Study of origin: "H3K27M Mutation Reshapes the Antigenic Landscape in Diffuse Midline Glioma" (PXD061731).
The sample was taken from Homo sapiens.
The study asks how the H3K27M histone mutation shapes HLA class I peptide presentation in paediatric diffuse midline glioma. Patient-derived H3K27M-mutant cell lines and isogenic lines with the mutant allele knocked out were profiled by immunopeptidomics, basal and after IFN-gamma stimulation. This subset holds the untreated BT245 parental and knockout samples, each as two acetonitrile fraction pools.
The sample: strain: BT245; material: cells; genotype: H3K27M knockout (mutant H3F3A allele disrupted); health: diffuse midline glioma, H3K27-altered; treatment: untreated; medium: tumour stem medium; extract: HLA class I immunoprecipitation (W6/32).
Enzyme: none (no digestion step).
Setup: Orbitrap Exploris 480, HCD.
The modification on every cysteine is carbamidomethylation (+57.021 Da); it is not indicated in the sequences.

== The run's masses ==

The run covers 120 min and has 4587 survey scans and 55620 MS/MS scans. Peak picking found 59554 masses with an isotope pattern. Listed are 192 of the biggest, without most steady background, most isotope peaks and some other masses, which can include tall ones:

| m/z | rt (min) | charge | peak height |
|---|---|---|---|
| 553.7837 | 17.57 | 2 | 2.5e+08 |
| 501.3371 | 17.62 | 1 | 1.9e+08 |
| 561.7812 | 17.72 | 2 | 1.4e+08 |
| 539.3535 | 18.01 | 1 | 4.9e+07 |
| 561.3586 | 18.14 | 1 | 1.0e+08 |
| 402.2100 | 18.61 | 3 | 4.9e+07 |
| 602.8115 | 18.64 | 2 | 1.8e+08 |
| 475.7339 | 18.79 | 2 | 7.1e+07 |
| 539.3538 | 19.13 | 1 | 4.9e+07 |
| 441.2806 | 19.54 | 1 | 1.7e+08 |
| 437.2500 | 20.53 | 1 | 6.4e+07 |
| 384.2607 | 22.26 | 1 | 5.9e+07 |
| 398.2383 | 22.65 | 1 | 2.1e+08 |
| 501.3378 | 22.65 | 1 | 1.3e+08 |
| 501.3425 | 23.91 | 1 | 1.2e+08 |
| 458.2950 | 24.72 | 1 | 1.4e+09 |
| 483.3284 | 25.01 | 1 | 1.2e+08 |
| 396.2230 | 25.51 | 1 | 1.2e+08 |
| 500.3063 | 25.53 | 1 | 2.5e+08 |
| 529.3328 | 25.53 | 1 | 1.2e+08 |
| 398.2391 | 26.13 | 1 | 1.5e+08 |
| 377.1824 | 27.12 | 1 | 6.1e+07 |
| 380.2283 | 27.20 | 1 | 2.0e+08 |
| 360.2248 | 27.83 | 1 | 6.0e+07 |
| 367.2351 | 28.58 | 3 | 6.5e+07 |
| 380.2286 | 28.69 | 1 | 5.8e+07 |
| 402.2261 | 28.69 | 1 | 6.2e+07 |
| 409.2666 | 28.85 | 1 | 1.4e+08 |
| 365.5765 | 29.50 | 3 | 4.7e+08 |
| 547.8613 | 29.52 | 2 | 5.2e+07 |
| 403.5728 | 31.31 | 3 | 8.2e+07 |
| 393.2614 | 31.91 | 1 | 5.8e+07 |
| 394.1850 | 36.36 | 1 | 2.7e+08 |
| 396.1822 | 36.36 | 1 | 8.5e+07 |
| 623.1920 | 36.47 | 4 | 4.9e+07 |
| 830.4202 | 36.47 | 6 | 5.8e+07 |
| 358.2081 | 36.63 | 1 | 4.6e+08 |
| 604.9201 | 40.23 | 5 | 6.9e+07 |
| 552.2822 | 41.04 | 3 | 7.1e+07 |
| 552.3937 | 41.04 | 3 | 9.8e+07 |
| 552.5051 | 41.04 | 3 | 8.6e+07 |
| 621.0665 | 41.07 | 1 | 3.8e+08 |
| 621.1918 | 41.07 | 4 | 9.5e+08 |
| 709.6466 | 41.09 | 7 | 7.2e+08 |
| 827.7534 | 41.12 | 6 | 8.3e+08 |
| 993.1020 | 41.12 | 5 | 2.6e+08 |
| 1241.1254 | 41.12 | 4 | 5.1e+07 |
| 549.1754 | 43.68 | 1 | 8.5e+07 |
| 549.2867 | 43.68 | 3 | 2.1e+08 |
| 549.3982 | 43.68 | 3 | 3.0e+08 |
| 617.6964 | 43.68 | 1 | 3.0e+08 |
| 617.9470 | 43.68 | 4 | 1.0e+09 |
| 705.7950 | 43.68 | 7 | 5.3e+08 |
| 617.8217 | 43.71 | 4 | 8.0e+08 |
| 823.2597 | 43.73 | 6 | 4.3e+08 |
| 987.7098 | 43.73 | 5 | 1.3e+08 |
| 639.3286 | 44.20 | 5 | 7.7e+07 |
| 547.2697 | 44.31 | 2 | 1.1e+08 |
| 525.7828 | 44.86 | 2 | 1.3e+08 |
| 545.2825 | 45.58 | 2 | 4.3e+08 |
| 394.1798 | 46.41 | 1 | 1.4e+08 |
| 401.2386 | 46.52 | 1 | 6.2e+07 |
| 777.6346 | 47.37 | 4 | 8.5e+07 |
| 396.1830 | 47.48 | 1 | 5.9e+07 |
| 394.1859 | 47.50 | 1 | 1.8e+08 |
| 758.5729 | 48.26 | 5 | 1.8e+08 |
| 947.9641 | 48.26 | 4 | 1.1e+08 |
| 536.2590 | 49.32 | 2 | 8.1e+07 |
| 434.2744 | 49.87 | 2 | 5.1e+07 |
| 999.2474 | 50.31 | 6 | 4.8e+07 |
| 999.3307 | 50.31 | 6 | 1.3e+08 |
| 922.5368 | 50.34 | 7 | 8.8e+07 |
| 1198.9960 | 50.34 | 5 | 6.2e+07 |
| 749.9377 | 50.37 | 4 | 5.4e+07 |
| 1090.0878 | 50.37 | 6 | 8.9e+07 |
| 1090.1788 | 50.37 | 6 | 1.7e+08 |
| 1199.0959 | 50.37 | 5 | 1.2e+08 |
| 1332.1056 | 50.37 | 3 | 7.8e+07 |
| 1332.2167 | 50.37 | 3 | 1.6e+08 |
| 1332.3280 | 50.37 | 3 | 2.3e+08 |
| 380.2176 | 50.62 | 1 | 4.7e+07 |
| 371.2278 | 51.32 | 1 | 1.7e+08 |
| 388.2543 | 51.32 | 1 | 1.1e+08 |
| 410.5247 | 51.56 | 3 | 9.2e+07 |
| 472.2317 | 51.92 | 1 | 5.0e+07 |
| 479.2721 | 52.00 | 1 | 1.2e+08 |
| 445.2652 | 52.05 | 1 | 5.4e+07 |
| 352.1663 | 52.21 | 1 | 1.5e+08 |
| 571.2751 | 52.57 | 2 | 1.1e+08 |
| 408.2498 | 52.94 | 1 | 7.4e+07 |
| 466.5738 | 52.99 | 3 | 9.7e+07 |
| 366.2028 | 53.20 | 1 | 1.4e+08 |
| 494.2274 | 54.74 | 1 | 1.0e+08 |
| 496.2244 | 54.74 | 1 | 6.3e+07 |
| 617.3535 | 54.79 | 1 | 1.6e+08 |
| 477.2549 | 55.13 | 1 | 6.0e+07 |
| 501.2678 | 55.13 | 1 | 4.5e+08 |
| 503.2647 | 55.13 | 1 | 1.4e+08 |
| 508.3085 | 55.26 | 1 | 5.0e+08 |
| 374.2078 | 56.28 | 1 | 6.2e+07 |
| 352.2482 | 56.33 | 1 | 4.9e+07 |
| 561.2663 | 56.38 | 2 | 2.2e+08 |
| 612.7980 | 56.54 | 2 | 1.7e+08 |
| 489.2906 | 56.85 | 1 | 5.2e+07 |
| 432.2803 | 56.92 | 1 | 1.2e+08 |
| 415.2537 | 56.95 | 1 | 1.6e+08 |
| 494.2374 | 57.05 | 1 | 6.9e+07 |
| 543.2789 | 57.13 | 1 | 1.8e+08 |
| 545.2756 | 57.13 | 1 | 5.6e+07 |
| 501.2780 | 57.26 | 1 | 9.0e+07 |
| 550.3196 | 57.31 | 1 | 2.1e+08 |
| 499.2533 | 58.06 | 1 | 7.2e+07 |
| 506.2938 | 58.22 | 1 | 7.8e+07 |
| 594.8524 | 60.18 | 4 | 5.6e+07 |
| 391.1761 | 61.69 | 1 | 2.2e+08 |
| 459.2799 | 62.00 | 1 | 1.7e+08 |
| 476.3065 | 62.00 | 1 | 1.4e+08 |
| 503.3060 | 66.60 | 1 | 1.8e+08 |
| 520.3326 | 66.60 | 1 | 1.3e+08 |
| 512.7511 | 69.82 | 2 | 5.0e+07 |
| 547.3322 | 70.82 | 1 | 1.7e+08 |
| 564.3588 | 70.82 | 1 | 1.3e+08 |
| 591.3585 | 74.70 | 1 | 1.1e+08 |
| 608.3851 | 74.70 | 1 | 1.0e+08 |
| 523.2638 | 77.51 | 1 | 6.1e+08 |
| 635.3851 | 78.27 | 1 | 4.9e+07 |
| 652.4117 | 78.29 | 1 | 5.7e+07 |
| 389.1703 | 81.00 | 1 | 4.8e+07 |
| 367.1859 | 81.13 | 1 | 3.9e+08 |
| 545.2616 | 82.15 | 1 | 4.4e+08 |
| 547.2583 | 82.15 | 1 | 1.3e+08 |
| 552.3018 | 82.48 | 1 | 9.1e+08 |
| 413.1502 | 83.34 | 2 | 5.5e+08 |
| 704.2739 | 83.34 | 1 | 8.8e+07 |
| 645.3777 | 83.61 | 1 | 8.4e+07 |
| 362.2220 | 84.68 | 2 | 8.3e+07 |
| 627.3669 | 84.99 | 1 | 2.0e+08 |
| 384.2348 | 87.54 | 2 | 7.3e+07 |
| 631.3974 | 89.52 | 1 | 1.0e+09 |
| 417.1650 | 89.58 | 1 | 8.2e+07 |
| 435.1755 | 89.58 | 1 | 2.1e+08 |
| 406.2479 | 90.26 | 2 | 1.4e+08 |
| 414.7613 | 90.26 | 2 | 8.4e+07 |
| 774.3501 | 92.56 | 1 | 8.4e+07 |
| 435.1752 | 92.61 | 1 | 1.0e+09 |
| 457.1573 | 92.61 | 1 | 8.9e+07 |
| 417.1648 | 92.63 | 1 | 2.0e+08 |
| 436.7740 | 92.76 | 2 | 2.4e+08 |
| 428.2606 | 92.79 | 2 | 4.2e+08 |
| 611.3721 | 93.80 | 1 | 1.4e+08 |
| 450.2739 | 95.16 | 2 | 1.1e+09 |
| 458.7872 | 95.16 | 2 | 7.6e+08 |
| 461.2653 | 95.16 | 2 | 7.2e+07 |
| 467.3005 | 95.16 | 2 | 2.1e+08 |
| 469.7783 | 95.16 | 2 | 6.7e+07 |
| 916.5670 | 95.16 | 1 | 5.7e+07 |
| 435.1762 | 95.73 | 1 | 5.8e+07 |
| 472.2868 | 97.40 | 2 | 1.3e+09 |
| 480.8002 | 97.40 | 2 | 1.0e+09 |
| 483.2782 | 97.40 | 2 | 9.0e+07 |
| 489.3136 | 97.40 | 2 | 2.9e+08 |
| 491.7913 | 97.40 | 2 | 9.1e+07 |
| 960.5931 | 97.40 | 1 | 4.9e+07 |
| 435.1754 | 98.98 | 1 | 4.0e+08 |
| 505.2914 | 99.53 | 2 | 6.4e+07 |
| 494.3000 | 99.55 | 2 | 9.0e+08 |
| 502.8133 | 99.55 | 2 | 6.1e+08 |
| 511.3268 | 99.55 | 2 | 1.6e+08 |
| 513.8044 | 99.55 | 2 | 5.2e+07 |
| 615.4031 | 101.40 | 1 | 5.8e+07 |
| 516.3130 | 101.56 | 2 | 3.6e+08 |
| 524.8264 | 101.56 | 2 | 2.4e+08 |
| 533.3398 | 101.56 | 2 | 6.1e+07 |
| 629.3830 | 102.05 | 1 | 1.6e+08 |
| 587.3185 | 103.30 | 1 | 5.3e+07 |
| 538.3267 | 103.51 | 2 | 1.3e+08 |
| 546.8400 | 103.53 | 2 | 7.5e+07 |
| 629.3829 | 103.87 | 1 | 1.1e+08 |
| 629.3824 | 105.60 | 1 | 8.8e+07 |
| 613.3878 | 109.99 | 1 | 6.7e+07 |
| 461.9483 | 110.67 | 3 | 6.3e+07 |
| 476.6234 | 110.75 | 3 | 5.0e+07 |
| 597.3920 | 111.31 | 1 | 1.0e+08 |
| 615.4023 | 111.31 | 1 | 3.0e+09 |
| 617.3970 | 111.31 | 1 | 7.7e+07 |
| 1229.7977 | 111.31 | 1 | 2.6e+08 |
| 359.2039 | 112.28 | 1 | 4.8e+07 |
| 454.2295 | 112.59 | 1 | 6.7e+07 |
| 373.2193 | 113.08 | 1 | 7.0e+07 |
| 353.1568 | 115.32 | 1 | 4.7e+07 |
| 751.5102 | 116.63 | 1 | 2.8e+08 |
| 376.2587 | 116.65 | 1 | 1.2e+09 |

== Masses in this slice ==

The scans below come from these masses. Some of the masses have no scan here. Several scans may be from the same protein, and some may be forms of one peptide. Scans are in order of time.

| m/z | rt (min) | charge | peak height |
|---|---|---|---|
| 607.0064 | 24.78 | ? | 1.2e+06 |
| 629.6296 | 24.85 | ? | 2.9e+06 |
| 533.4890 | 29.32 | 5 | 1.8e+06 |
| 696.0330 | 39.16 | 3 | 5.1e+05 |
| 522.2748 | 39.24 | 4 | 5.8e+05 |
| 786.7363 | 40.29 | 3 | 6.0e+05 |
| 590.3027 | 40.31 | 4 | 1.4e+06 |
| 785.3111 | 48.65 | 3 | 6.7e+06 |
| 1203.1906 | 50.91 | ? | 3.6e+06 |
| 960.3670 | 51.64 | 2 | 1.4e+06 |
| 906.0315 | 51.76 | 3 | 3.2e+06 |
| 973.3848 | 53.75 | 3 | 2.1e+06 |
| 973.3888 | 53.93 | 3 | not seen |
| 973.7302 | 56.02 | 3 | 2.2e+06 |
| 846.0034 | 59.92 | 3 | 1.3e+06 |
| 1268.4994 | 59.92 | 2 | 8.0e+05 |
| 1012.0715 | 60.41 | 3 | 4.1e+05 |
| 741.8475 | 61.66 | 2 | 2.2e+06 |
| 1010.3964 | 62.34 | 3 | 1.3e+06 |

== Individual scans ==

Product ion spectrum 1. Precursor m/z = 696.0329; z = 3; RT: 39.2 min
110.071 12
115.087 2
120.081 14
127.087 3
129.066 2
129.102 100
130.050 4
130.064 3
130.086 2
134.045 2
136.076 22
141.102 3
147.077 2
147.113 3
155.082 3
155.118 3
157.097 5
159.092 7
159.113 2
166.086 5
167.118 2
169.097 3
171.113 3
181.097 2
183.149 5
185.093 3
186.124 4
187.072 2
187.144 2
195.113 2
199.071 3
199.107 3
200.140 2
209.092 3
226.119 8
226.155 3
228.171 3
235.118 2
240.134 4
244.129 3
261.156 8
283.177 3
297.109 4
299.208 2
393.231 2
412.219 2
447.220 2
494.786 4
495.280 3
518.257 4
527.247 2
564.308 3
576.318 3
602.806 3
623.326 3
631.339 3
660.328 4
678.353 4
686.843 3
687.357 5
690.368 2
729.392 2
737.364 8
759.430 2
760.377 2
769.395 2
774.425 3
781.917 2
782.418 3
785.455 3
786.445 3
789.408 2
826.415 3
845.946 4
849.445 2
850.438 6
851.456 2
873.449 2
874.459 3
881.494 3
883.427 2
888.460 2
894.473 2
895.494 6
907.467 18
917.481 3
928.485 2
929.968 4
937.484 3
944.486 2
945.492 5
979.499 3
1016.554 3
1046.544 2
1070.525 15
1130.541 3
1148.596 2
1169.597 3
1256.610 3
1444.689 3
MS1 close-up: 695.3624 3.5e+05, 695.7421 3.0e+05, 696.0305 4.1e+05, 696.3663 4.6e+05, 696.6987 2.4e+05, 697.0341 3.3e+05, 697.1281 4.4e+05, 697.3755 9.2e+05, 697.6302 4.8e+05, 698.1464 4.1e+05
Putative IDs: {"KVASQKGMSVYGLGRQVYD": 0.99}
Source protein: Calponin-3 (CNN3, Q15417)
Fragment annotation:
134.045  y(1)
136.076  imm(Y)
141.102  b(3)-H2O++
228.171  b(2)
297.109  y(2)
299.208  b(3)
527.247  y(9)-NH3++
690.368  parent-NH3+++
737.364  y(6)
781.917  b(15)++
782.418  b(15)++ iso1
845.946  b(16)++
850.438  y(7)
895.494  b(17)++
907.467  y(8)
917.481  b(9)
929.968  y(17)++
979.499  y(18)++
1016.554  b(10)
1070.525  y(9)
1169.597  y(10)
1256.610  y(11)
1444.689  y(13)

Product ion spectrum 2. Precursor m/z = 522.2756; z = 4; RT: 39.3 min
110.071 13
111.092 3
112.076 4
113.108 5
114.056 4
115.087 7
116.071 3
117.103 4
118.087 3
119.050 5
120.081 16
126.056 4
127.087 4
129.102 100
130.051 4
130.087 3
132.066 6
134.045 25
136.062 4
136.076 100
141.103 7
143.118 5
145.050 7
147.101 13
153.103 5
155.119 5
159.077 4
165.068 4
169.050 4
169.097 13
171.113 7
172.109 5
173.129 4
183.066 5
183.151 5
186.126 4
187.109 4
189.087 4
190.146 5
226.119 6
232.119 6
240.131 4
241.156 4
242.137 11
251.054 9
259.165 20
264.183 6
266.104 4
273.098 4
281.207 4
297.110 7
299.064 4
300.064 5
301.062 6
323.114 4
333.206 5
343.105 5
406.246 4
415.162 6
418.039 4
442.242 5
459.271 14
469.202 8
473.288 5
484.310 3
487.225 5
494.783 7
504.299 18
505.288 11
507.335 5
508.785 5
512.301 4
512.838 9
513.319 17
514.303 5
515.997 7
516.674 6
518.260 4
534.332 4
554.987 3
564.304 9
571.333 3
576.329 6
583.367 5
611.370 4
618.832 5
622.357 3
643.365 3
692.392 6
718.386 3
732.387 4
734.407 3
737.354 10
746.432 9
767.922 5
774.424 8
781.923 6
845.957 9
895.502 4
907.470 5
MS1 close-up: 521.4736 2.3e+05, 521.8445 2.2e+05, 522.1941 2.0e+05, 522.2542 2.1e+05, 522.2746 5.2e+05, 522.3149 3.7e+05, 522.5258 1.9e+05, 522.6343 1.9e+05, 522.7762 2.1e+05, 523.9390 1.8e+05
Same neutral mass as scan 1, in a different charge state and at about the same time. Recurring here: scan 1's b(15)++, b(16)++, b(17)++, y(1), y(2), y(6) and y(8).
Putative IDs: {"KVASQKGMSVYGLGRQVYD": 0.99}
Source protein: Calponin-3 (CNN3, Q15417)
Fragment annotation:
134.045  y(1)
136.076  imm(Y)
141.103  b(3)-H2O++
297.110  y(2)
508.785  b(10)++
514.303  b(5)
564.304  b(16)+++
618.832  b(12)++
737.354  y(6)
781.923  b(15)++
845.957  b(16)++
895.502  b(17)++
907.470  y(8)

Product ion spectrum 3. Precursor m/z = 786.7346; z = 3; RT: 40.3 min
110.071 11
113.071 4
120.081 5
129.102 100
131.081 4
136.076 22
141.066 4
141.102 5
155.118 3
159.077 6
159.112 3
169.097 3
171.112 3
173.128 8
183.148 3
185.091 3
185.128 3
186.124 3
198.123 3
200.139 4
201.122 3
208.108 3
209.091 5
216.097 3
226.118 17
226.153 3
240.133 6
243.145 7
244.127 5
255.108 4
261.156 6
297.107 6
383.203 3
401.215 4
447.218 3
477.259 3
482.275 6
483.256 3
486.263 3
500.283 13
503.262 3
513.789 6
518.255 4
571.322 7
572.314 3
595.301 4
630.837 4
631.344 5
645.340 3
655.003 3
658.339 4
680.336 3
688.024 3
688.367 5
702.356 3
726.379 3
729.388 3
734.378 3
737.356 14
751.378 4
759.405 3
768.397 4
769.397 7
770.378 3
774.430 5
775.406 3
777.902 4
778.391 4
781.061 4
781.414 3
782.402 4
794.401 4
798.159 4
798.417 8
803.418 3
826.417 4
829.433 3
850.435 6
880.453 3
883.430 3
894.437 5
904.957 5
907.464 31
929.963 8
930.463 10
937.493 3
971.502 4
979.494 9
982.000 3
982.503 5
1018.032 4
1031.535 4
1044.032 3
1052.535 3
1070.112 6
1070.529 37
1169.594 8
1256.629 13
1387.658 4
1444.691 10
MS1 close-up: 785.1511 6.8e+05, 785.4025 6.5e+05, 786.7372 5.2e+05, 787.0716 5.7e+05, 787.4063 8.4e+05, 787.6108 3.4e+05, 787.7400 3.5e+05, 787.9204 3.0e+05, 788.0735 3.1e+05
Against scan 1, this peptide measures about 272.11 Da heavier. Recurring here: scan 1's y(7), y(8), y(9), y(10), y(11), y(13), y(17)++ and y(18)++. Shifted by that mass, divided by the ion's charge: that scan's b(2) to 500.283 (b(5) here), b(3) to 571.322 (b(6) here), b(16)++ to 982.000 (b(19)++ here), b(17)++ to 1031.535 (b(20)++ here).
Putative IDs: {"GTNKVASQKGMSVYGLGRQVYD": 0.99}
Source protein: Calponin-3 (CNN3, Q15417)
Fragment annotation:
131.081  a(2)
136.076  imm(Y)
141.066  b(2)-H2O
159.077  b(2)
171.112  int. VA
186.124  int. KG
216.097  int. TN
243.145  int. NK
255.108  b(3)-H2O
297.107  y(2)
383.203  b(4)-H2O
401.215  b(4)
477.259  b(10)-H2O++
482.275  b(5)-H2O
483.256  b(5)-NH3
486.263  b(10)++
500.283  b(5)
571.322  b(6)
595.301  b(12)++
658.339  b(7)
680.336  y(5)
726.379  b(14)++
737.356  y(6)
768.397  b(8)-H2O
769.397  b(8)-NH3
777.902  y(14)-H2O++
778.391  y(14)-NH3++
781.061  parent-NH3+++
850.435  y(7)
894.437  y(16)++
907.464  y(8)
929.963  y(17)++
930.463  y(17)++ iso1
979.494  y(18)++
982.000  b(19)++
982.503  b(19)++ iso1
1031.535  b(20)++
1052.535  y(9)-H2O
1070.529  y(9)
1169.594  y(10)
1256.629  y(11)
1387.658  y(12)
1444.691  y(13)

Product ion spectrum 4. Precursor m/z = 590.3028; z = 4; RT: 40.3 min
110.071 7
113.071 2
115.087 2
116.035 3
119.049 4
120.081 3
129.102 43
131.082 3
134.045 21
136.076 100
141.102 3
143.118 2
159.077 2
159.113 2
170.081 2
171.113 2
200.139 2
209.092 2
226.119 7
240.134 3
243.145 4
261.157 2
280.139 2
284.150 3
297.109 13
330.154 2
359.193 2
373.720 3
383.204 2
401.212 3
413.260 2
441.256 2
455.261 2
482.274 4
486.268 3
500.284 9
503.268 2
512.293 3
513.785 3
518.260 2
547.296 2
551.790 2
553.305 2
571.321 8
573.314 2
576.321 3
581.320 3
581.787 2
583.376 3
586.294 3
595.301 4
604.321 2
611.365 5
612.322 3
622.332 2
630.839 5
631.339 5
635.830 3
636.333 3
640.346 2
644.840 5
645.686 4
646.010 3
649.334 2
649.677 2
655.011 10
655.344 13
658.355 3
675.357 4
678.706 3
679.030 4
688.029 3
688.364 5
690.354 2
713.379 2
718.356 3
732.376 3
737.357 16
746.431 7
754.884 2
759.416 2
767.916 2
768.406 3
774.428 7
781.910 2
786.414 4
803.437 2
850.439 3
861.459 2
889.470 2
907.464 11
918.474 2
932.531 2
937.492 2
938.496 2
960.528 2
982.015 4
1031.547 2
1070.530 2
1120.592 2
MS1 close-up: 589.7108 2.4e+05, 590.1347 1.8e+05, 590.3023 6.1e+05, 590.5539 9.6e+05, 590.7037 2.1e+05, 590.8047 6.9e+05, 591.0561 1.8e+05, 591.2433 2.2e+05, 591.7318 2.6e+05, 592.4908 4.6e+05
The same neutral mass as scan 3, in a different charge state and at about the same time. The peaks in common include scan 3's b(12)++, b(19)++, b(20)++, y(2), y(6), y(7), y(8) and y(9).
Putative IDs: {"GTNKVASQKGMSVYGLGRQVYD": 0.99}
Source protein: Calponin-3 (CNN3, Q15417)
Fragment annotation:
116.035  y(1)-H2O
131.082  a(2)
134.045  y(1)
136.076  imm(Y)
143.118  int. VA-CO
159.077  b(2)
171.113  int. VA
243.145  int. NK
297.109  y(2)
383.204  b(4)-H2O
401.212  b(4)
441.256  int. GRQV
482.274  b(5)-H2O
486.268  b(10)++
500.284  b(5)
547.296  int. RQVY
551.790  b(11)++
553.305  b(6)-H2O
571.321  b(6)
586.294  b(12)-H2O++
595.301  b(12)++
612.322  b(18)+++
635.830  b(13)-H2O++
636.333  b(13)-NH3++
640.346  b(7)-H2O
644.840  b(13)++
655.011  b(19)+++
655.344  b(19)+++ iso1
658.355  b(7)
688.029  b(20)+++
688.364  b(20)+++ iso1
737.357  y(6)
754.884  b(15)++
768.406  b(8)-H2O
786.414  b(8)
850.439  y(7)
907.464  y(8)
982.015  b(19)++
1031.547  b(20)++
1070.530  y(9)

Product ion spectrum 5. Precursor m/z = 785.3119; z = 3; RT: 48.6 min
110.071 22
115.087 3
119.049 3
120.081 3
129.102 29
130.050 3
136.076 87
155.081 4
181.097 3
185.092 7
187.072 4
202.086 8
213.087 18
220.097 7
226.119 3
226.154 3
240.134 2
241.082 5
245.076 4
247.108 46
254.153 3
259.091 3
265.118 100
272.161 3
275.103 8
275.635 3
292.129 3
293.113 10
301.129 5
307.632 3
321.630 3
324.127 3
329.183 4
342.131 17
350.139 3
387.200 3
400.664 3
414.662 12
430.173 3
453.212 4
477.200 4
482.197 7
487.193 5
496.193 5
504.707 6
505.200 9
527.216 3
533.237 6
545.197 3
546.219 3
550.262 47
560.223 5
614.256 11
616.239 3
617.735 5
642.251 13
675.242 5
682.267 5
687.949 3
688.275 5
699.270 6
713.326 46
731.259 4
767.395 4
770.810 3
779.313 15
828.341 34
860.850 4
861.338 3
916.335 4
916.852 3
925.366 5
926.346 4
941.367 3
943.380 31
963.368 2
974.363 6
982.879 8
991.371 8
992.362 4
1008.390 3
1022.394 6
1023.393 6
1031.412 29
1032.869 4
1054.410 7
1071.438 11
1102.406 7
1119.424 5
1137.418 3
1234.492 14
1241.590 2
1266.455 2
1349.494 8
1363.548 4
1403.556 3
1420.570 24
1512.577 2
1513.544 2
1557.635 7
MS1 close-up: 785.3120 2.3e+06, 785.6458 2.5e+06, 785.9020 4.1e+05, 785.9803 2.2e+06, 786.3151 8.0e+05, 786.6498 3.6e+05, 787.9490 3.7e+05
Putative IDs: {"EYPDEYHGEYQDDYPRDY": 0.99}
Source protein: Calponin-3 (CNN3, Q15417)
Fragment annotation:
110.071  imm(H)
136.076  imm(Y)
185.092  int. PD-CO
187.072  int. GE
213.087  int. PD
245.076  int. DE
265.118  a(2)
275.103  b(2)-H2O
275.635  y(4)++
292.129  int. YQ
293.113  b(2)
301.129  int. YH
342.131  int. PDE
430.173  int. EYH
453.212  y(3)
477.200  a(4)
487.193  b(8)-H2O++
496.193  b(8)++
505.200  b(4)
527.216  y(8)-H2O++
533.237  y(4)-NH3
545.197  int. DEYH
550.262  y(4)
642.251  b(10)++
682.267  y(10)++
699.270  int. PDEYHG
713.326  y(5)
770.810  y(12)-NH3++
779.313  y(12)++
828.341  y(6)
860.850  y(13)++
916.335  b(7)-H2O
916.852  y(14)-NH3++
925.366  y(14)++
926.346  y(7)-NH3
943.380  y(7)
974.363  y(15)-NH3++
982.879  y(15)++
991.371  b(8)
1022.394  y(16)-H2O++
1031.412  y(16)++
1054.410  y(8)-NH3
1071.438  y(8)
1102.406  b(9)-H2O
1234.492  y(9)
1363.548  y(10)
1403.556  y(11)-NH3
1420.570  y(11)
1557.635  y(12)

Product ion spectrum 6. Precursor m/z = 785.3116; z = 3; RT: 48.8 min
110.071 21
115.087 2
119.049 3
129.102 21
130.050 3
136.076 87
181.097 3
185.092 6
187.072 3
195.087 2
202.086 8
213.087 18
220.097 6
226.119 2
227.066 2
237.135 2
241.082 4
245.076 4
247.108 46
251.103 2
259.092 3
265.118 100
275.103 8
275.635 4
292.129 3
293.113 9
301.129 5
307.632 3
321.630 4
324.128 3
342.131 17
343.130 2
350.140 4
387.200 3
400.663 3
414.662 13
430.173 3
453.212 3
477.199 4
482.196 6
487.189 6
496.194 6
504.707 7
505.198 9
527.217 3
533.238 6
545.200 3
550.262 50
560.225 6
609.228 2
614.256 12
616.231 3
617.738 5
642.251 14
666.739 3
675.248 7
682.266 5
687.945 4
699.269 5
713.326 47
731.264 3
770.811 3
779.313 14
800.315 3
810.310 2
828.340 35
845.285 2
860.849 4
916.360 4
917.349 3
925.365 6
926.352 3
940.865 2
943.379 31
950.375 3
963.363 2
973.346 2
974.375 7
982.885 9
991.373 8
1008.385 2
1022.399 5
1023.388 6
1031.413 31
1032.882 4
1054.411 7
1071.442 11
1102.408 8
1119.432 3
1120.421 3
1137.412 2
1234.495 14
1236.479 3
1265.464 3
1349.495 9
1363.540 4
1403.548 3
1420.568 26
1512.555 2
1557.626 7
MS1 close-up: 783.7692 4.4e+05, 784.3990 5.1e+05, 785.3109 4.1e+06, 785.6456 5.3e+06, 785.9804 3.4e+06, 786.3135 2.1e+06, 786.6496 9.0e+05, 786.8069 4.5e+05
The same precursor as scan 5 and at about the same time. The peaks in common include that scan's y(10)++, y(11), y(12), y(12)++, y(13)++, y(14)++, y(15)++ and y(16)++.
Putative IDs: {"EYPDEYHGEYQDDYPRDY": 0.99}
Source protein: Calponin-3 (CNN3, Q15417)
Fragment annotation:
110.071  imm(H)
136.076  imm(Y)
185.092  int. PD-CO
187.072  int. GE
195.087  int. HG
213.087  int. PD
227.066  int. DE-H2O
245.076  int. DE
265.118  a(2)
275.103  b(2)-H2O
275.635  y(4)++
292.129  int. YQ
293.113  b(2)
301.129  int. YH
324.128  int. HGE
342.131  int. PDE
430.173  int. EYH
453.212  y(3)
477.199  a(4)
487.189  b(4)-H2O
496.194  b(8)++
505.198  b(4)
527.217  y(8)-H2O++
533.238  y(4)-NH3
545.200  int. DEYH
550.262  y(4)
616.231  b(5)-H2O
642.251  b(10)++
682.266  y(10)++
687.945  y(16)+++
699.269  int. PDEYHG
713.326  y(5)
770.811  y(12)-NH3++
779.313  y(12)++
828.340  y(6)
860.849  y(13)++
916.360  b(7)-H2O
925.365  y(14)++
926.352  y(7)-NH3
943.379  y(7)
974.375  y(15)-NH3++
982.885  y(15)++
991.373  b(8)
1022.399  y(16)-H2O++
1031.413  y(16)++
1054.411  y(8)-NH3
1071.442  y(8)
1102.408  b(9)-H2O
1120.421  b(9)
1234.495  y(9)
1265.464  b(10)-H2O
1363.540  y(10)
1403.548  y(11)-NH3
1420.568  y(11)
1557.626  y(12)

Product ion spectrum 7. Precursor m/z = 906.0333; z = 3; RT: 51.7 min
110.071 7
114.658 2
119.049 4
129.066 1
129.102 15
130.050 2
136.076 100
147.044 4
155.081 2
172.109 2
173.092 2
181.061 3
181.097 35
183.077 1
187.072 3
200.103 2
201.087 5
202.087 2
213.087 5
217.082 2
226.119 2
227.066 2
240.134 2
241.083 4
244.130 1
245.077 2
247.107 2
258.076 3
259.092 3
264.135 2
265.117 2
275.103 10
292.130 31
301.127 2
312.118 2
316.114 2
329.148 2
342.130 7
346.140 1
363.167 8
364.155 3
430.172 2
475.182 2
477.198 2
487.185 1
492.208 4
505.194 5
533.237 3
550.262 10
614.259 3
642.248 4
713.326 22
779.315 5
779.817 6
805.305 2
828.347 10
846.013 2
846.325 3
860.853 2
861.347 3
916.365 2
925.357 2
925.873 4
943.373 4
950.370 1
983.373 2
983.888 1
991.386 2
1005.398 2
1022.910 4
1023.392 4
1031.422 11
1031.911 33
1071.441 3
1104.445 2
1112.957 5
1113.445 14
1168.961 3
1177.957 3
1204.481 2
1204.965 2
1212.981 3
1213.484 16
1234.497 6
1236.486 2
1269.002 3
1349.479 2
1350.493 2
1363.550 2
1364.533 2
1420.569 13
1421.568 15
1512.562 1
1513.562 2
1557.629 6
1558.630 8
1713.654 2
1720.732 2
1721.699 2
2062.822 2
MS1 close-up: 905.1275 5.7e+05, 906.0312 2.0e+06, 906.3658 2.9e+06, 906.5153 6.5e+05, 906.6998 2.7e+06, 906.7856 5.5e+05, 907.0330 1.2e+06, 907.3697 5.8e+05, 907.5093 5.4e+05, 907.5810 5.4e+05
Against scan 5, this peptide measures about 362.16 Da heavier. Shared peaks include that scan's y(9), y(10), y(11), y(12), y(12)++, y(13)++, y(14)++ and y(16)++.
Putative IDs: {"YQAEYPDEYHGEYQDDYPRDY": 0.99}
Source protein: Calponin-3 (CNN3, Q15417)
Fragment annotation:
110.071  imm(H)
136.076  imm(Y)
172.109  int. QA-CO
173.092  int. AE-CO
183.077  int. AE-H2O
187.072  int. GE
200.103  int. QA
201.087  int. AE
213.087  int. PD
217.082  int. DE-CO
227.066  int. DE-H2O
245.077  int. DE
264.135  a(2)
275.103  b(2)-NH3
292.130  b(2)
301.127  int. YH
329.148  int. QAE
342.130  int. PDE
346.140  b(3)-NH3
363.167  b(3)
430.172  int. EYH
475.182  b(4)-NH3
492.208  b(4)
505.194  int. EYPD
533.237  y(4)-NH3
550.262  y(4)
642.248  int. PDEYH
713.326  y(5)
779.315  y(12)++
779.817  y(12)++ iso1
828.347  y(6)
860.853  y(13)++
861.347  y(13)++ iso1
916.365  y(14)-H2O++
925.357  y(14)++
943.373  y(7)
1022.910  y(16)-NH3++
1031.422  y(16)++
1071.441  y(8)
1104.445  y(17)-NH3++
1112.957  y(17)++
1168.961  y(18)-NH3++
1204.481  y(19)-NH3++
1212.981  y(19)++
1234.497  y(9)
1363.550  y(10)
1420.569  y(11)
1421.568  y(11) iso1
1557.629  y(12)
1558.630  y(12) iso1

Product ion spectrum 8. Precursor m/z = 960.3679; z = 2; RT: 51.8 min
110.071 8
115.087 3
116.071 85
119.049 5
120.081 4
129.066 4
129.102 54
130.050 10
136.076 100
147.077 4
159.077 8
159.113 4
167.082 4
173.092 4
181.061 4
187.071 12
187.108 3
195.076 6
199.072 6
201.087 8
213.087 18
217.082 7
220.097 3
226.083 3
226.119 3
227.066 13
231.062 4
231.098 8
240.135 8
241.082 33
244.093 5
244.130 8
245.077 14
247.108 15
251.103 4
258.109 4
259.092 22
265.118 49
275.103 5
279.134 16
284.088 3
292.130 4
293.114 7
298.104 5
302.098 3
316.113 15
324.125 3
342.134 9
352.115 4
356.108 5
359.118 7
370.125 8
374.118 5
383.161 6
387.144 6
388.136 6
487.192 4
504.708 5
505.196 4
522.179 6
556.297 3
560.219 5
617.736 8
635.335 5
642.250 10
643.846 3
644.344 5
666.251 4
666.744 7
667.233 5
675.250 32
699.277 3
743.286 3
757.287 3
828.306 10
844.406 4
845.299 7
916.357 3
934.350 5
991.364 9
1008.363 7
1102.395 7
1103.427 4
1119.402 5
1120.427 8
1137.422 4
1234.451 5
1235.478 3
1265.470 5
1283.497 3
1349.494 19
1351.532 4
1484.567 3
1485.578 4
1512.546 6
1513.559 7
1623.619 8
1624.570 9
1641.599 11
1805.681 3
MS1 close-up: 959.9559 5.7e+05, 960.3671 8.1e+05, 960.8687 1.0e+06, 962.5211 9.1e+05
Against scan 6, this peptide measures about 434.19 Da lighter. Recurring here: scan 6's b(2), b(4), b(8), b(9) and b(10)++. Moved by the same mass: scan 6's y(4) to 116.071 (y(1) here), y(5) to 279.134 (y(2) here).
Putative IDs: {"EYPDEYHGEYQDDYP": 0.99}
Source protein: Calponin-3 (CNN3, Q15417)
Fragment annotation:
110.071  imm(H)
116.071  y(1)
136.076  imm(Y)
265.118  a(2)
275.103  b(2)-H2O
279.134  y(2)
293.114  b(2)
359.118  int. QDD
487.192  b(8)-H2O++
505.196  b(4)
642.250  b(10)++
699.277  y(11)-H2O++
757.287  y(12)-NH3++
916.357  b(7)-H2O
934.350  b(7)
991.364  b(8)
1102.395  b(9)-H2O
1120.427  b(9)
1265.470  b(10)-H2O
1283.497  b(10)
1512.546  y(12)-H2O
1513.559  y(12)-NH3
1623.619  b(13)-H2O
1624.570  b(13)-NH3
1641.599  b(13)

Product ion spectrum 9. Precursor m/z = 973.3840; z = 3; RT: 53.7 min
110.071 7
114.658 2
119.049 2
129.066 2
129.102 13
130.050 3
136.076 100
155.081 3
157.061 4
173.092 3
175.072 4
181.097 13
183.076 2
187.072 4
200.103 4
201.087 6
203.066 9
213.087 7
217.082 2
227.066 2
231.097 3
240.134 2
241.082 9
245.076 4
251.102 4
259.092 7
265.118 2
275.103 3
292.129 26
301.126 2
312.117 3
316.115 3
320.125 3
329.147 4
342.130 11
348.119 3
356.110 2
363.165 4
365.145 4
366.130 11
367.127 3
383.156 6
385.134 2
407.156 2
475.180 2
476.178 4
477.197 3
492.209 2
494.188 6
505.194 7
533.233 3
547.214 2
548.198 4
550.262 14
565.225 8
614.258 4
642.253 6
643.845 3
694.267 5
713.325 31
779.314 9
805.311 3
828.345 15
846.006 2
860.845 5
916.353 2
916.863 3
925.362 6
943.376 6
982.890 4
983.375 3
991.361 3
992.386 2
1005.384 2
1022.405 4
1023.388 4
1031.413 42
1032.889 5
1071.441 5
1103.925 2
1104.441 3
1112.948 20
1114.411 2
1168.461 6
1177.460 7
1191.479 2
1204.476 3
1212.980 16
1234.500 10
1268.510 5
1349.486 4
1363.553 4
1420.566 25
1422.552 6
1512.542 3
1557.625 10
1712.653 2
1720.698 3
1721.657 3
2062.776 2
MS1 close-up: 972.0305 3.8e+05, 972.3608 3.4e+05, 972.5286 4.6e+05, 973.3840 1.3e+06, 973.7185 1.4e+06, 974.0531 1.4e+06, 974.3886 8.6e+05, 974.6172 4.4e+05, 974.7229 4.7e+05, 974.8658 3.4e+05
Relative to scan 7, the neutral mass is about 202.05 Da heavier. The peaks in common include scan 7's y(11), y(12), y(12)++, y(13)++, y(14)++, y(16)++, y(17)++ and y(19)++. Shifted by that mass: that scan's b(2) to 494.188 (b(4) here), b(3) to 565.225 (b(5) here), b(4) to 694.267 (b(6) here).
Putative IDs: {"SDYQAEYPDEYHGEYQDDYPRDY": 0.99}
Source protein: Calponin-3 (CNN3, Q15417)
Fragment annotation:
110.071  imm(H)
136.076  imm(Y)
173.092  int. AE-CO
175.072  a(2)
183.076  int. AE-H2O
187.072  int. GE
200.103  int. QA
201.087  int. AE
203.066  b(2)
213.087  int. PD
217.082  int. DE-CO
227.066  int. DE-H2O
245.076  int. DE
292.129  int. YQ
329.147  int. QAE
342.130  int. PDE
348.119  b(3)-H2O
363.165  int. YQA
366.130  b(3)
407.156  int. DYQ
476.178  b(4)-H2O
492.209  int. YQAE
494.188  b(4)
505.194  int. EYPD
533.233  y(4)-NH3
547.214  b(5)-H2O
548.198  b(5)-NH3
550.262  y(4)
565.225  b(5)
642.253  int. PDEYH
694.267  b(6)
713.325  y(5)
779.314  y(12)++
828.345  y(6)
860.845  y(13)++
916.863  y(14)-NH3++
925.362  y(14)++
943.376  y(7)
982.890  y(15)++
1022.405  y(16)-H2O++
1031.413  y(16)++
1071.441  y(8)
1103.925  y(17)-H2O++
1112.948  y(17)++
1168.461  y(18)-H2O++
1177.460  y(18)++
1204.476  y(19)-NH3++
1212.980  y(19)++
1234.500  y(9)
1363.553  y(10)
1420.566  y(11)
1557.625  y(12)
1720.698  y(13)

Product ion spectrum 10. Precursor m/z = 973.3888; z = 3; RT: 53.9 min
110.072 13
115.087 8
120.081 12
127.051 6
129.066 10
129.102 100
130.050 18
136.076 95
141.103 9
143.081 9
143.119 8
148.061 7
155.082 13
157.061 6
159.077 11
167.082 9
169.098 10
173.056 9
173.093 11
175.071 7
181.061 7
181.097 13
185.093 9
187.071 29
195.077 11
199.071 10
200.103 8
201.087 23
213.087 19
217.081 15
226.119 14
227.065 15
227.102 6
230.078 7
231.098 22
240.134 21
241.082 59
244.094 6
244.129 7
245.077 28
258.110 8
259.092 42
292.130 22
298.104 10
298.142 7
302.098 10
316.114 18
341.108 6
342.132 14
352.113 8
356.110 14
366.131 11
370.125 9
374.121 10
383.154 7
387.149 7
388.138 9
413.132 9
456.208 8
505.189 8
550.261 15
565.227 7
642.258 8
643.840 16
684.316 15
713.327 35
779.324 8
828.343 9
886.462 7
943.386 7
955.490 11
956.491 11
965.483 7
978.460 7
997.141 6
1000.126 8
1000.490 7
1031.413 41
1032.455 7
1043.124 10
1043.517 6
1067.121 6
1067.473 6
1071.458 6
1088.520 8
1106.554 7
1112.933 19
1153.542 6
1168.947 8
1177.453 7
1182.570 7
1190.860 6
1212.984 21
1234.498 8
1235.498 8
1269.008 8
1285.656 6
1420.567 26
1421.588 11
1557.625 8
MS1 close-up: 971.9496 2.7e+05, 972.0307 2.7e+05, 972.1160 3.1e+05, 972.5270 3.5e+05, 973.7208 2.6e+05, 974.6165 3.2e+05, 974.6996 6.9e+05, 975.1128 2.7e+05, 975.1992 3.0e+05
The same precursor as scan 9 and at about the same time. Shared peaks include scan 9's y(9), y(11), y(12), y(12)++, y(16)++, y(17)++, y(18)++ and y(19)++.
Putative IDs: {"SDYQAEYPDEYHGEYQDDYPRDY": 0.99}
Source protein: Calponin-3 (CNN3, Q15417)
Fragment annotation:
110.072  imm(H)
136.076  imm(Y)
175.071  a(2)
342.132  int. PDE
366.131  b(3)
550.261  y(4)
565.227  b(5)
642.258  int. PDEYH
713.327  y(5)
779.324  y(12)++
828.343  y(6)
943.386  y(7)
1031.413  y(16)++
1071.458  y(8)
1112.933  y(17)++
1168.947  y(18)-NH3++
1177.453  y(18)++
1212.984  y(19)++
1234.498  y(9)
1235.498  y(9) iso1
1420.567  y(11)
1557.625  y(12)

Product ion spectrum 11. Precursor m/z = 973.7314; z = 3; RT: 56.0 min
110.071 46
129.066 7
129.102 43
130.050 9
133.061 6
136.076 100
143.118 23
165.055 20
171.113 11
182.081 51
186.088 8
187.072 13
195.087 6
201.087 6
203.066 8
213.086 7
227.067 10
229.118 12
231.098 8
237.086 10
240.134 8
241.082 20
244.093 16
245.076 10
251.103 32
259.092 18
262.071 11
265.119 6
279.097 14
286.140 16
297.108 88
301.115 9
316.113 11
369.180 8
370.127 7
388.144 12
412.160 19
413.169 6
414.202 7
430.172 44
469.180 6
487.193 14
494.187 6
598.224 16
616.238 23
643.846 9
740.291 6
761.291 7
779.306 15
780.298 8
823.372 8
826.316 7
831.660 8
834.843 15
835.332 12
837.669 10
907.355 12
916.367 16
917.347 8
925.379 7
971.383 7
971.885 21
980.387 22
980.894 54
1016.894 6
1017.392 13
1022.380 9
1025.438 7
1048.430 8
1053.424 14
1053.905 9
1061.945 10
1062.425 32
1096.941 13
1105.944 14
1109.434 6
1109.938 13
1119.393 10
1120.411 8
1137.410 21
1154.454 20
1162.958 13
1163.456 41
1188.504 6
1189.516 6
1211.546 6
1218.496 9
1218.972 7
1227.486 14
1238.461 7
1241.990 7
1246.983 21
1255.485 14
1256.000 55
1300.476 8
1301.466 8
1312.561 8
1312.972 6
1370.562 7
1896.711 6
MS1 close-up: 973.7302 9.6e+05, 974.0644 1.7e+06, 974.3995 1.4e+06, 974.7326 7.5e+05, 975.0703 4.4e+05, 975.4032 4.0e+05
Putative IDs: {"EYHGEYQDDYPRDYQYSDQGIDY": 0.99}
Source protein: Calponin-3 (CNN3, Q15417)
Fragment annotation:
110.071  imm(H)
136.076  imm(Y)
143.118  int. GI-CO
171.113  int. GI
182.081  y(1)
186.088  int. QG
187.072  int. GE
195.087  int. HG
203.066  int. SD
229.118  int. ID
244.093  int. QD
251.103  int. YS
265.119  a(2)
279.097  y(2)-H2O
286.140  int. GID
297.108  y(2)
301.115  int. DQG
388.144  int. SDQG
412.160  b(3)-H2O
430.172  b(3)
469.180  b(4)-H2O
487.193  b(4)
494.187  int. QYSD
598.224  b(5)-H2O
616.238  b(5)
761.291  b(6)-H2O
779.306  b(6)
780.298  y(7)-NH3
823.372  int. PRDYQY
826.316  b(13)-NH3++
834.843  b(13)++
907.355  b(7)
916.367  b(14)++
971.383  b(15)-H2O++
971.885  b(15)-NH3++
980.387  b(15)++
1022.380  b(8)
1053.424  b(16)-NH3++
1061.945  b(16)++
1062.425  y(17)-NH3++
1096.941  b(17)-NH3++
1119.393  b(9)-H2O
1137.410  b(9)
1154.454  b(18)-NH3++
1162.958  b(18)++
1246.983  b(20)-NH3++
1255.485  b(20)++
1300.476  b(10)

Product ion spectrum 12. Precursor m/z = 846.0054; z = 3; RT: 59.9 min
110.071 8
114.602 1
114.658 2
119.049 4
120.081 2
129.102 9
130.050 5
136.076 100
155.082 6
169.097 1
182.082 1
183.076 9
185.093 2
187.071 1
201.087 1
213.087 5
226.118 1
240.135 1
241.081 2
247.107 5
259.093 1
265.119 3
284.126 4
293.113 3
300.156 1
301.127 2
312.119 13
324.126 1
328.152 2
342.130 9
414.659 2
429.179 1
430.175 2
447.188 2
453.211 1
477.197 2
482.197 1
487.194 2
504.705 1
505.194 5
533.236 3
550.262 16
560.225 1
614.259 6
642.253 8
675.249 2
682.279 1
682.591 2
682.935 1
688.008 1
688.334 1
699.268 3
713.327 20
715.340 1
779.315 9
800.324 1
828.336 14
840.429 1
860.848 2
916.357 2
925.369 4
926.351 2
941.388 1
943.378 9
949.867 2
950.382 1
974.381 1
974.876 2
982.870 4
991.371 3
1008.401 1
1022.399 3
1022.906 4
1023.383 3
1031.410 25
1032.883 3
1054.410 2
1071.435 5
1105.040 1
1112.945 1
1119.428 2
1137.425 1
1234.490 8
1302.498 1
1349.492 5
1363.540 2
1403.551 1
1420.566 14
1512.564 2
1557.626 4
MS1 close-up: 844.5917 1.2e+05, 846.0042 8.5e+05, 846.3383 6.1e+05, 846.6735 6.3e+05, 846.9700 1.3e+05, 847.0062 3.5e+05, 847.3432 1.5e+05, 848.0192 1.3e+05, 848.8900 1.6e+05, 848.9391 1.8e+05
Against scan 7, the neutral mass is about 180.08 Da lighter. Recurring here: that scan's y(10), y(11), y(12), y(12)++, y(13)++, y(14)++, y(16)++ and y(17)++. Shifted by that mass: that scan's b(3) to 183.076 (b(2) here), b(4) to 312.119 (b(3) here).
Putative IDs: {"[Gln->pyro-Glu]-QAEYPDEYHGEYQDDYPRDY": 0.99}
Source protein: Calponin-3 (CNN3, Q15417)
Fragment annotation:
110.071  imm(H)
136.076  imm(Y)
155.082  a(2)
182.082  y(1)
183.076  b(2)
185.093  int. PD-CO
187.071  int. GE
201.087  int. AE
213.087  int. PD
265.119  int. EY-CO
284.126  a(3)
293.113  int. EY
301.127  int. YH
312.119  b(3)
342.130  int. PDE
430.175  int. EYH
453.211  y(3)
487.194  int. EYHG
505.194  int. EYPD
533.236  y(4)-NH3
550.262  y(4)
642.253  int. PDEYH
682.279  y(10)++
713.327  y(5)
779.315  y(12)++
860.848  y(13)++
916.357  y(14)-H2O++
925.369  y(14)++
926.351  y(7)-NH3
943.378  y(7)
1022.399  y(16)-H2O++
1022.906  y(16)-NH3++
1031.410  y(16)++
1054.410  y(8)-NH3
1071.435  y(8)
1112.945  y(17)++
1234.490  y(9)
1302.498  b(11)
1363.540  y(10)
1403.551  y(11)-NH3
1420.566  y(11)
1557.626  y(12)

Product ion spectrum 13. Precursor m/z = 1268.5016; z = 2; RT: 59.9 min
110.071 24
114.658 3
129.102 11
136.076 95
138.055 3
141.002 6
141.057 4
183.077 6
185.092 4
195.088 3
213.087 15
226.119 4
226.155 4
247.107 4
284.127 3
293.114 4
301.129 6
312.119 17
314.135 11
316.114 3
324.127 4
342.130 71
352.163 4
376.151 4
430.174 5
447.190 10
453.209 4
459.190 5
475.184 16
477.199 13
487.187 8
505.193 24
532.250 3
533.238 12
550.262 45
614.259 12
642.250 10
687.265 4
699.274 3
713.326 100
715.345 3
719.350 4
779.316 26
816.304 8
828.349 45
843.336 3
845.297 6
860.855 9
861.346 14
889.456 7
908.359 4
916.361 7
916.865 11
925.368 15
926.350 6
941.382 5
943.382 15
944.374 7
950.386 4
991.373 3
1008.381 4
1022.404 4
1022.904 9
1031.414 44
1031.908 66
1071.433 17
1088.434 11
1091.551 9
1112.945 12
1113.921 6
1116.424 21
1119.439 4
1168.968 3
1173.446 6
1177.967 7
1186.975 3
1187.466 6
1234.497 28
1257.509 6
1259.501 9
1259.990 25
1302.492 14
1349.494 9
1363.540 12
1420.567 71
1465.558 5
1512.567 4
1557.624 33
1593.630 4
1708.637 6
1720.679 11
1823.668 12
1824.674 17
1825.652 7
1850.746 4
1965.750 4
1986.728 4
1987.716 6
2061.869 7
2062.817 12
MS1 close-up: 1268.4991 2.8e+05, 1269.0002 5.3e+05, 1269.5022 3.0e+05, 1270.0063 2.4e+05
The same neutral mass as scan 12, at another charge and at about the same time. Recurring here: scan 12's y(10), y(11), y(12), y(12)++, y(13)++, y(14)++, y(16)++ and y(17)++.
Putative IDs: {"[Gln->pyro-Glu]-QAEYPDEYHGEYQDDYPRDY": 0.99}
Source protein: Calponin-3 (CNN3, Q15417)
Fragment annotation:
110.071  imm(H)
136.076  imm(Y)
183.077  b(2)
185.092  int. PD-CO
195.088  int. HG
213.087  int. PD
284.127  a(3)
293.114  int. EY
301.129  int. YH
312.119  b(3)
342.130  int. PDE
376.151  int. YPD
430.174  int. EYH
447.190  a(4)
453.209  y(3)
475.184  b(4)
505.193  int. EYPD
532.250  y(4)-H2O
533.238  y(4)-NH3
550.262  y(4)
642.250  int. PDEYH
687.265  b(6)
699.274  int. PDEYHG
713.326  y(5)
779.316  y(12)++
816.304  b(7)
828.349  y(6)
860.855  y(13)++
916.361  y(14)-H2O++
916.865  y(14)-NH3++
925.368  y(14)++
926.350  y(7)-NH3
943.382  y(7)
1022.404  y(16)-H2O++
1022.904  y(16)-NH3++
1031.414  y(16)++
1031.908  y(16)++ iso1
1071.433  y(8)
1088.434  a(9)
1112.945  y(17)++
1116.424  b(9)
1168.968  b(19)-H2O++
1173.446  b(10)
1177.967  b(19)++
1234.497  y(9)
1259.501  parent-H2O++
1259.990  parent-NH3++
1302.492  b(11)
1363.540  y(10)
1420.567  y(11)
1465.558  b(12)
1557.624  y(12)
1593.630  b(13)
1708.637  b(14)
1720.679  y(13)
1823.668  b(15)
1824.674  b(15) iso1
1986.728  b(16)
1987.716  b(16) iso1

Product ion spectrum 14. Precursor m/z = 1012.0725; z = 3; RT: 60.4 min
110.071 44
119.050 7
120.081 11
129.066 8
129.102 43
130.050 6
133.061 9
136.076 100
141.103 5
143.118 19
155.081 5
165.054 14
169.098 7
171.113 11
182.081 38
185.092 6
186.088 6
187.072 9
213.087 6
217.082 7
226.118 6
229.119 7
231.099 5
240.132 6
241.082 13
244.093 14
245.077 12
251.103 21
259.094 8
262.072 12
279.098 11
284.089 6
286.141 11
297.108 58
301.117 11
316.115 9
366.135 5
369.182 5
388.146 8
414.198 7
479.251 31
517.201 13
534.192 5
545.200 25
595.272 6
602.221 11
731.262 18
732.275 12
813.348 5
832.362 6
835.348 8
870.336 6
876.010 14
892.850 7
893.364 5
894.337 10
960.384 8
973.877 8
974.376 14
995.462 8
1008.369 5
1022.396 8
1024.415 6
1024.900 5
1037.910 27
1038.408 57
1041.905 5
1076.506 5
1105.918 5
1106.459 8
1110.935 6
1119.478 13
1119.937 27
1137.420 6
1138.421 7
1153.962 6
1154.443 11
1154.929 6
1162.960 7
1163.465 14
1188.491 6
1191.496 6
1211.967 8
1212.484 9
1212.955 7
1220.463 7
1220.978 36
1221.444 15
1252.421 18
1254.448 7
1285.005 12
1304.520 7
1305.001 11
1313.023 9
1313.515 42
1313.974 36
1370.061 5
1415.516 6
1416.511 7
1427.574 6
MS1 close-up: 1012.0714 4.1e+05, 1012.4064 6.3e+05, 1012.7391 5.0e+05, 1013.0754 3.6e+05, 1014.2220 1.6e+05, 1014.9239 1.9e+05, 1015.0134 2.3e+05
Relative to scan 11, this peptide measures about 115.02 Da heavier. The peaks in common include scan 11's y(1) and y(2). Shifted by that mass: scan 11's b(3) to 545.200 (b(4) here), b(4) to 602.221 (b(5) here), b(5) to 731.262 (b(6) here), b(6) to 894.337 (b(7) here), b(7) to 1022.396 (b(8) here).
Putative IDs: {"DEYHGEYQDDYPRDYQYSDQGIDY": 0.99}
Source protein: Calponin-3 (CNN3, Q15417)
Fragment annotation:
110.071  imm(H)
136.076  imm(Y)
182.081  y(1)
217.082  a(2)
245.077  b(2)
279.098  y(2)-H2O
286.141  int. GID
297.108  y(2)
301.117  int. DQG
366.135  b(6)++
388.146  int. SDQG
414.198  int. DQGI
517.201  a(4)
545.200  b(4)
595.272  y(5)
602.221  b(5)
731.262  b(6)
894.337  b(7)
960.384  y(8)
973.877  b(15)++
974.376  b(15)++ iso1
1022.396  b(8)
1037.910  b(16)++
1038.408  b(16)++ iso1
1110.935  b(17)-NH3++
1137.420  b(9)
1138.421  b(9) iso1
1153.962  b(18)-H2O++
1154.443  b(18)-NH3++
1162.960  b(18)++
1163.465  b(18)++ iso1
1211.967  b(19)-NH3++
1220.463  b(19)++
1252.421  b(10)
1313.023  b(21)++
1415.516  b(11)
1416.511  b(11) iso1

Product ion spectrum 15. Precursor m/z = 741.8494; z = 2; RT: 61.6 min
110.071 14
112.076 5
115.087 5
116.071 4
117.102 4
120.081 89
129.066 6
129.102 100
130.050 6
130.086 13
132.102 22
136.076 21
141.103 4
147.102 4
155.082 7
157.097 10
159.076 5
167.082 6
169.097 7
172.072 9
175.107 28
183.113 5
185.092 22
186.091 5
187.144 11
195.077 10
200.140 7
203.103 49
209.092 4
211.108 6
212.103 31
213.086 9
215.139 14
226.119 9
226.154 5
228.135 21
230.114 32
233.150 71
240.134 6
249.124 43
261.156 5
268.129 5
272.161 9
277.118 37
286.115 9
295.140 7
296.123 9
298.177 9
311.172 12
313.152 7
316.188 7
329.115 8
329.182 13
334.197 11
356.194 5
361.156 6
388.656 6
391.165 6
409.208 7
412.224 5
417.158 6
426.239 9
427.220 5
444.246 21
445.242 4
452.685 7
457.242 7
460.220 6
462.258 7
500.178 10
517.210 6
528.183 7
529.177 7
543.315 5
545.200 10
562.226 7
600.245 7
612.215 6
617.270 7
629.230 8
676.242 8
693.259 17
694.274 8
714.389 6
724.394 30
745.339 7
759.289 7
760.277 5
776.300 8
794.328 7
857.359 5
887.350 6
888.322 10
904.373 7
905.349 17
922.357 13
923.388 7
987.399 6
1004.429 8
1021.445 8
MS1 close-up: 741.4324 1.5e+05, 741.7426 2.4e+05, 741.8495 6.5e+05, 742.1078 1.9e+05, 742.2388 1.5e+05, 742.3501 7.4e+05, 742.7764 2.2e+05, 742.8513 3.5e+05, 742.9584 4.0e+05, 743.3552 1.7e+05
Putative IDs: {"FENGNMTQVQTTL": 0.99}
Source protein: Calponin-3 (CNN3, Q15417)
Fragment annotation:
120.081  imm(F)
132.102  y(1)
215.139  y(2)-H2O
233.150  y(2)
249.124  a(2)
277.118  b(2)
286.115  int. NGN
311.172  int. TQV-H2O
316.188  y(3)-H2O
329.182  int. TQV
334.197  y(3)
356.194  int. QVQ
361.156  int. MTQ
391.165  b(3)
417.158  int. NGNM
444.246  y(4)-H2O
457.242  int. TQVQ
460.220  int. MTQV
462.258  y(4)
543.315  y(5)-H2O
545.200  b(5)-NH3
562.226  b(5)
676.242  b(6)-NH3
693.259  b(6)
776.300  b(7)-H2O
794.328  b(7)
904.373  b(8)-H2O
905.349  b(8)-NH3
922.357  b(8)
1004.429  b(9)-NH3
1021.445  b(9)

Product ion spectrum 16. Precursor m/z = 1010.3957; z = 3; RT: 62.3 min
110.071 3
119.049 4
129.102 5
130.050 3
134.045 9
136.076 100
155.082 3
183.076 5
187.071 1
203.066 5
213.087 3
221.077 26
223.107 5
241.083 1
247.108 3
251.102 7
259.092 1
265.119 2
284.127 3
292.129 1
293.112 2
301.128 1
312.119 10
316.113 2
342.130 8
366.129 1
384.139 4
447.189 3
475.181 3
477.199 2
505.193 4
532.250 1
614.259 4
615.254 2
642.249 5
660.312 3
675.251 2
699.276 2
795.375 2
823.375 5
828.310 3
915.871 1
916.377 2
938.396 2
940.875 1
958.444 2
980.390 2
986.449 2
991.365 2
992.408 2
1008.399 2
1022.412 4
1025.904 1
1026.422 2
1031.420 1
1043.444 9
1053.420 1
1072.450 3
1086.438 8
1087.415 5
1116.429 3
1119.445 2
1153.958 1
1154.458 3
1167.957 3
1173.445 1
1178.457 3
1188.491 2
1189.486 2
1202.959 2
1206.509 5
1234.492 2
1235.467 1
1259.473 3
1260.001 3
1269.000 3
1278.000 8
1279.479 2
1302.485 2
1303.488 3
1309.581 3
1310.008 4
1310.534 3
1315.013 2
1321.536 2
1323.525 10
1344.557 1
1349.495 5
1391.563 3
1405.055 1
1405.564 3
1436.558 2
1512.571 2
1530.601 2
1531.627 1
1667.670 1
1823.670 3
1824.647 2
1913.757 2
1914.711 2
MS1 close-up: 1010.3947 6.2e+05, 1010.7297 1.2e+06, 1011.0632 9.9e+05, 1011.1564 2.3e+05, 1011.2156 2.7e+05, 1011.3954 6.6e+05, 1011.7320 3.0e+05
Relative to scan 12, the neutral mass is about 493.17 Da heavier. Shared peaks include scan 12's b(2), b(3) and b(11). Moved by the same mass, divided by the ion's charge: scan 12's y(4) to 1043.444 (y(8) here), y(5) to 1206.509 (y(9) here), y(7) to 1436.558 (y(11) here), y(11) to 1913.757 (y(15) here), y(12)++ to 1025.904 (y(16)++ here).
Putative IDs: {"[Gln->pyro-Glu]-QAEYPDEYHGEYQDDYPRDYQYSD": 0.99}
Source protein: Calponin-3 (CNN3, Q15417)
Fragment annotation:
110.071  imm(H)
134.045  y(1)
136.076  imm(Y)
155.082  a(2)
183.076  b(2)
187.071  int. GE
203.066  y(2)-H2O
213.087  int. PD
221.077  y(2)
223.107  int. YS-CO
251.102  int. YS
265.119  int. EY-CO
284.127  a(3)
292.129  int. YQ
293.112  int. EY
301.128  int. YH
312.119  b(3)
342.130  int. PDE
366.129  y(3)-H2O
384.139  y(3)
447.189  a(4)
475.181  b(4)
505.193  int. EYPD
532.250  int. DYPR
642.249  int. PDEYH
660.312  int. PRDYQ
699.276  int. PDEYHG
823.375  int. PRDYQY
1025.904  y(16)++
1026.422  y(8)-NH3
1043.444  y(8)
1116.429  b(9)
1173.445  b(10)
1188.491  y(9)-H2O
1189.486  y(9)-NH3
1206.509  y(9)
1269.000  y(20)-H2O++
1278.000  y(20)++
1302.485  b(11)
1303.488  b(11) iso1
1315.013  b(21)-NH3++
1321.536  y(10)
1323.525  b(21)++
1405.055  b(22)++
1405.564  b(22)++ iso1
1436.558  y(11)
1823.670  b(15)
1913.757  y(15)

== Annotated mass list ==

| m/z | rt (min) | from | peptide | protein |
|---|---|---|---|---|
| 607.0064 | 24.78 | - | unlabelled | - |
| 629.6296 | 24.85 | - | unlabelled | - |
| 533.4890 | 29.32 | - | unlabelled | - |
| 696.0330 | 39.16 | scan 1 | KVASQKGMSVYGLGRQVYD | CNN3 |
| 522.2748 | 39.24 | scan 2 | KVASQKGMSVYGLGRQVYD | CNN3 |
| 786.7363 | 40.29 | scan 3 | GTNKVASQKGMSVYGLGRQVYD | CNN3 |
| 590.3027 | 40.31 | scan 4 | GTNKVASQKGMSVYGLGRQVYD | CNN3 |
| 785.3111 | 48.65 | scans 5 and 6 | EYPDEYHGEYQDDYPRDY | CNN3 |
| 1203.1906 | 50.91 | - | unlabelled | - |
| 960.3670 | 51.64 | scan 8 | EYPDEYHGEYQDDYP | CNN3 |
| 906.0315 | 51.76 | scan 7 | YQAEYPDEYHGEYQDDYPRDY | CNN3 |
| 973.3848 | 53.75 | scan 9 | SDYQAEYPDEYHGEYQDDYPRDY | CNN3 |
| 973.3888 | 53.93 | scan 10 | SDYQAEYPDEYHGEYQDDYPRDY | CNN3 |
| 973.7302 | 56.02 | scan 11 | EYHGEYQDDYPRDYQYSDQGIDY | CNN3 |
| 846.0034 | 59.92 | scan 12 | [Gln->pyro-Glu]-QAEYPDEYHGEYQDDYPRDY | CNN3 |
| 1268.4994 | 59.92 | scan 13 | [Gln->pyro-Glu]-QAEYPDEYHGEYQDDYPRDY | CNN3 |
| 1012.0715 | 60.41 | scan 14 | DEYHGEYQDDYPRDYQYSDQGIDY | CNN3 |
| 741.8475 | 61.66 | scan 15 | FENGNMTQVQTTL | CNN3 |
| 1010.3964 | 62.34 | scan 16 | [Gln->pyro-Glu]-QAEYPDEYHGEYQDDYPRDYQYSD | CNN3 |

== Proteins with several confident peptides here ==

- Scans 1, 2, 3, 4, 5, 6, 7, 8, 9, 10, 11, 12, 13, 14, 15 and 16: 11 peptides of Calponin-3 (CNN3, Q15417). These scans cover residues 110-122, 248-269 and 298-329 of its 329 residues.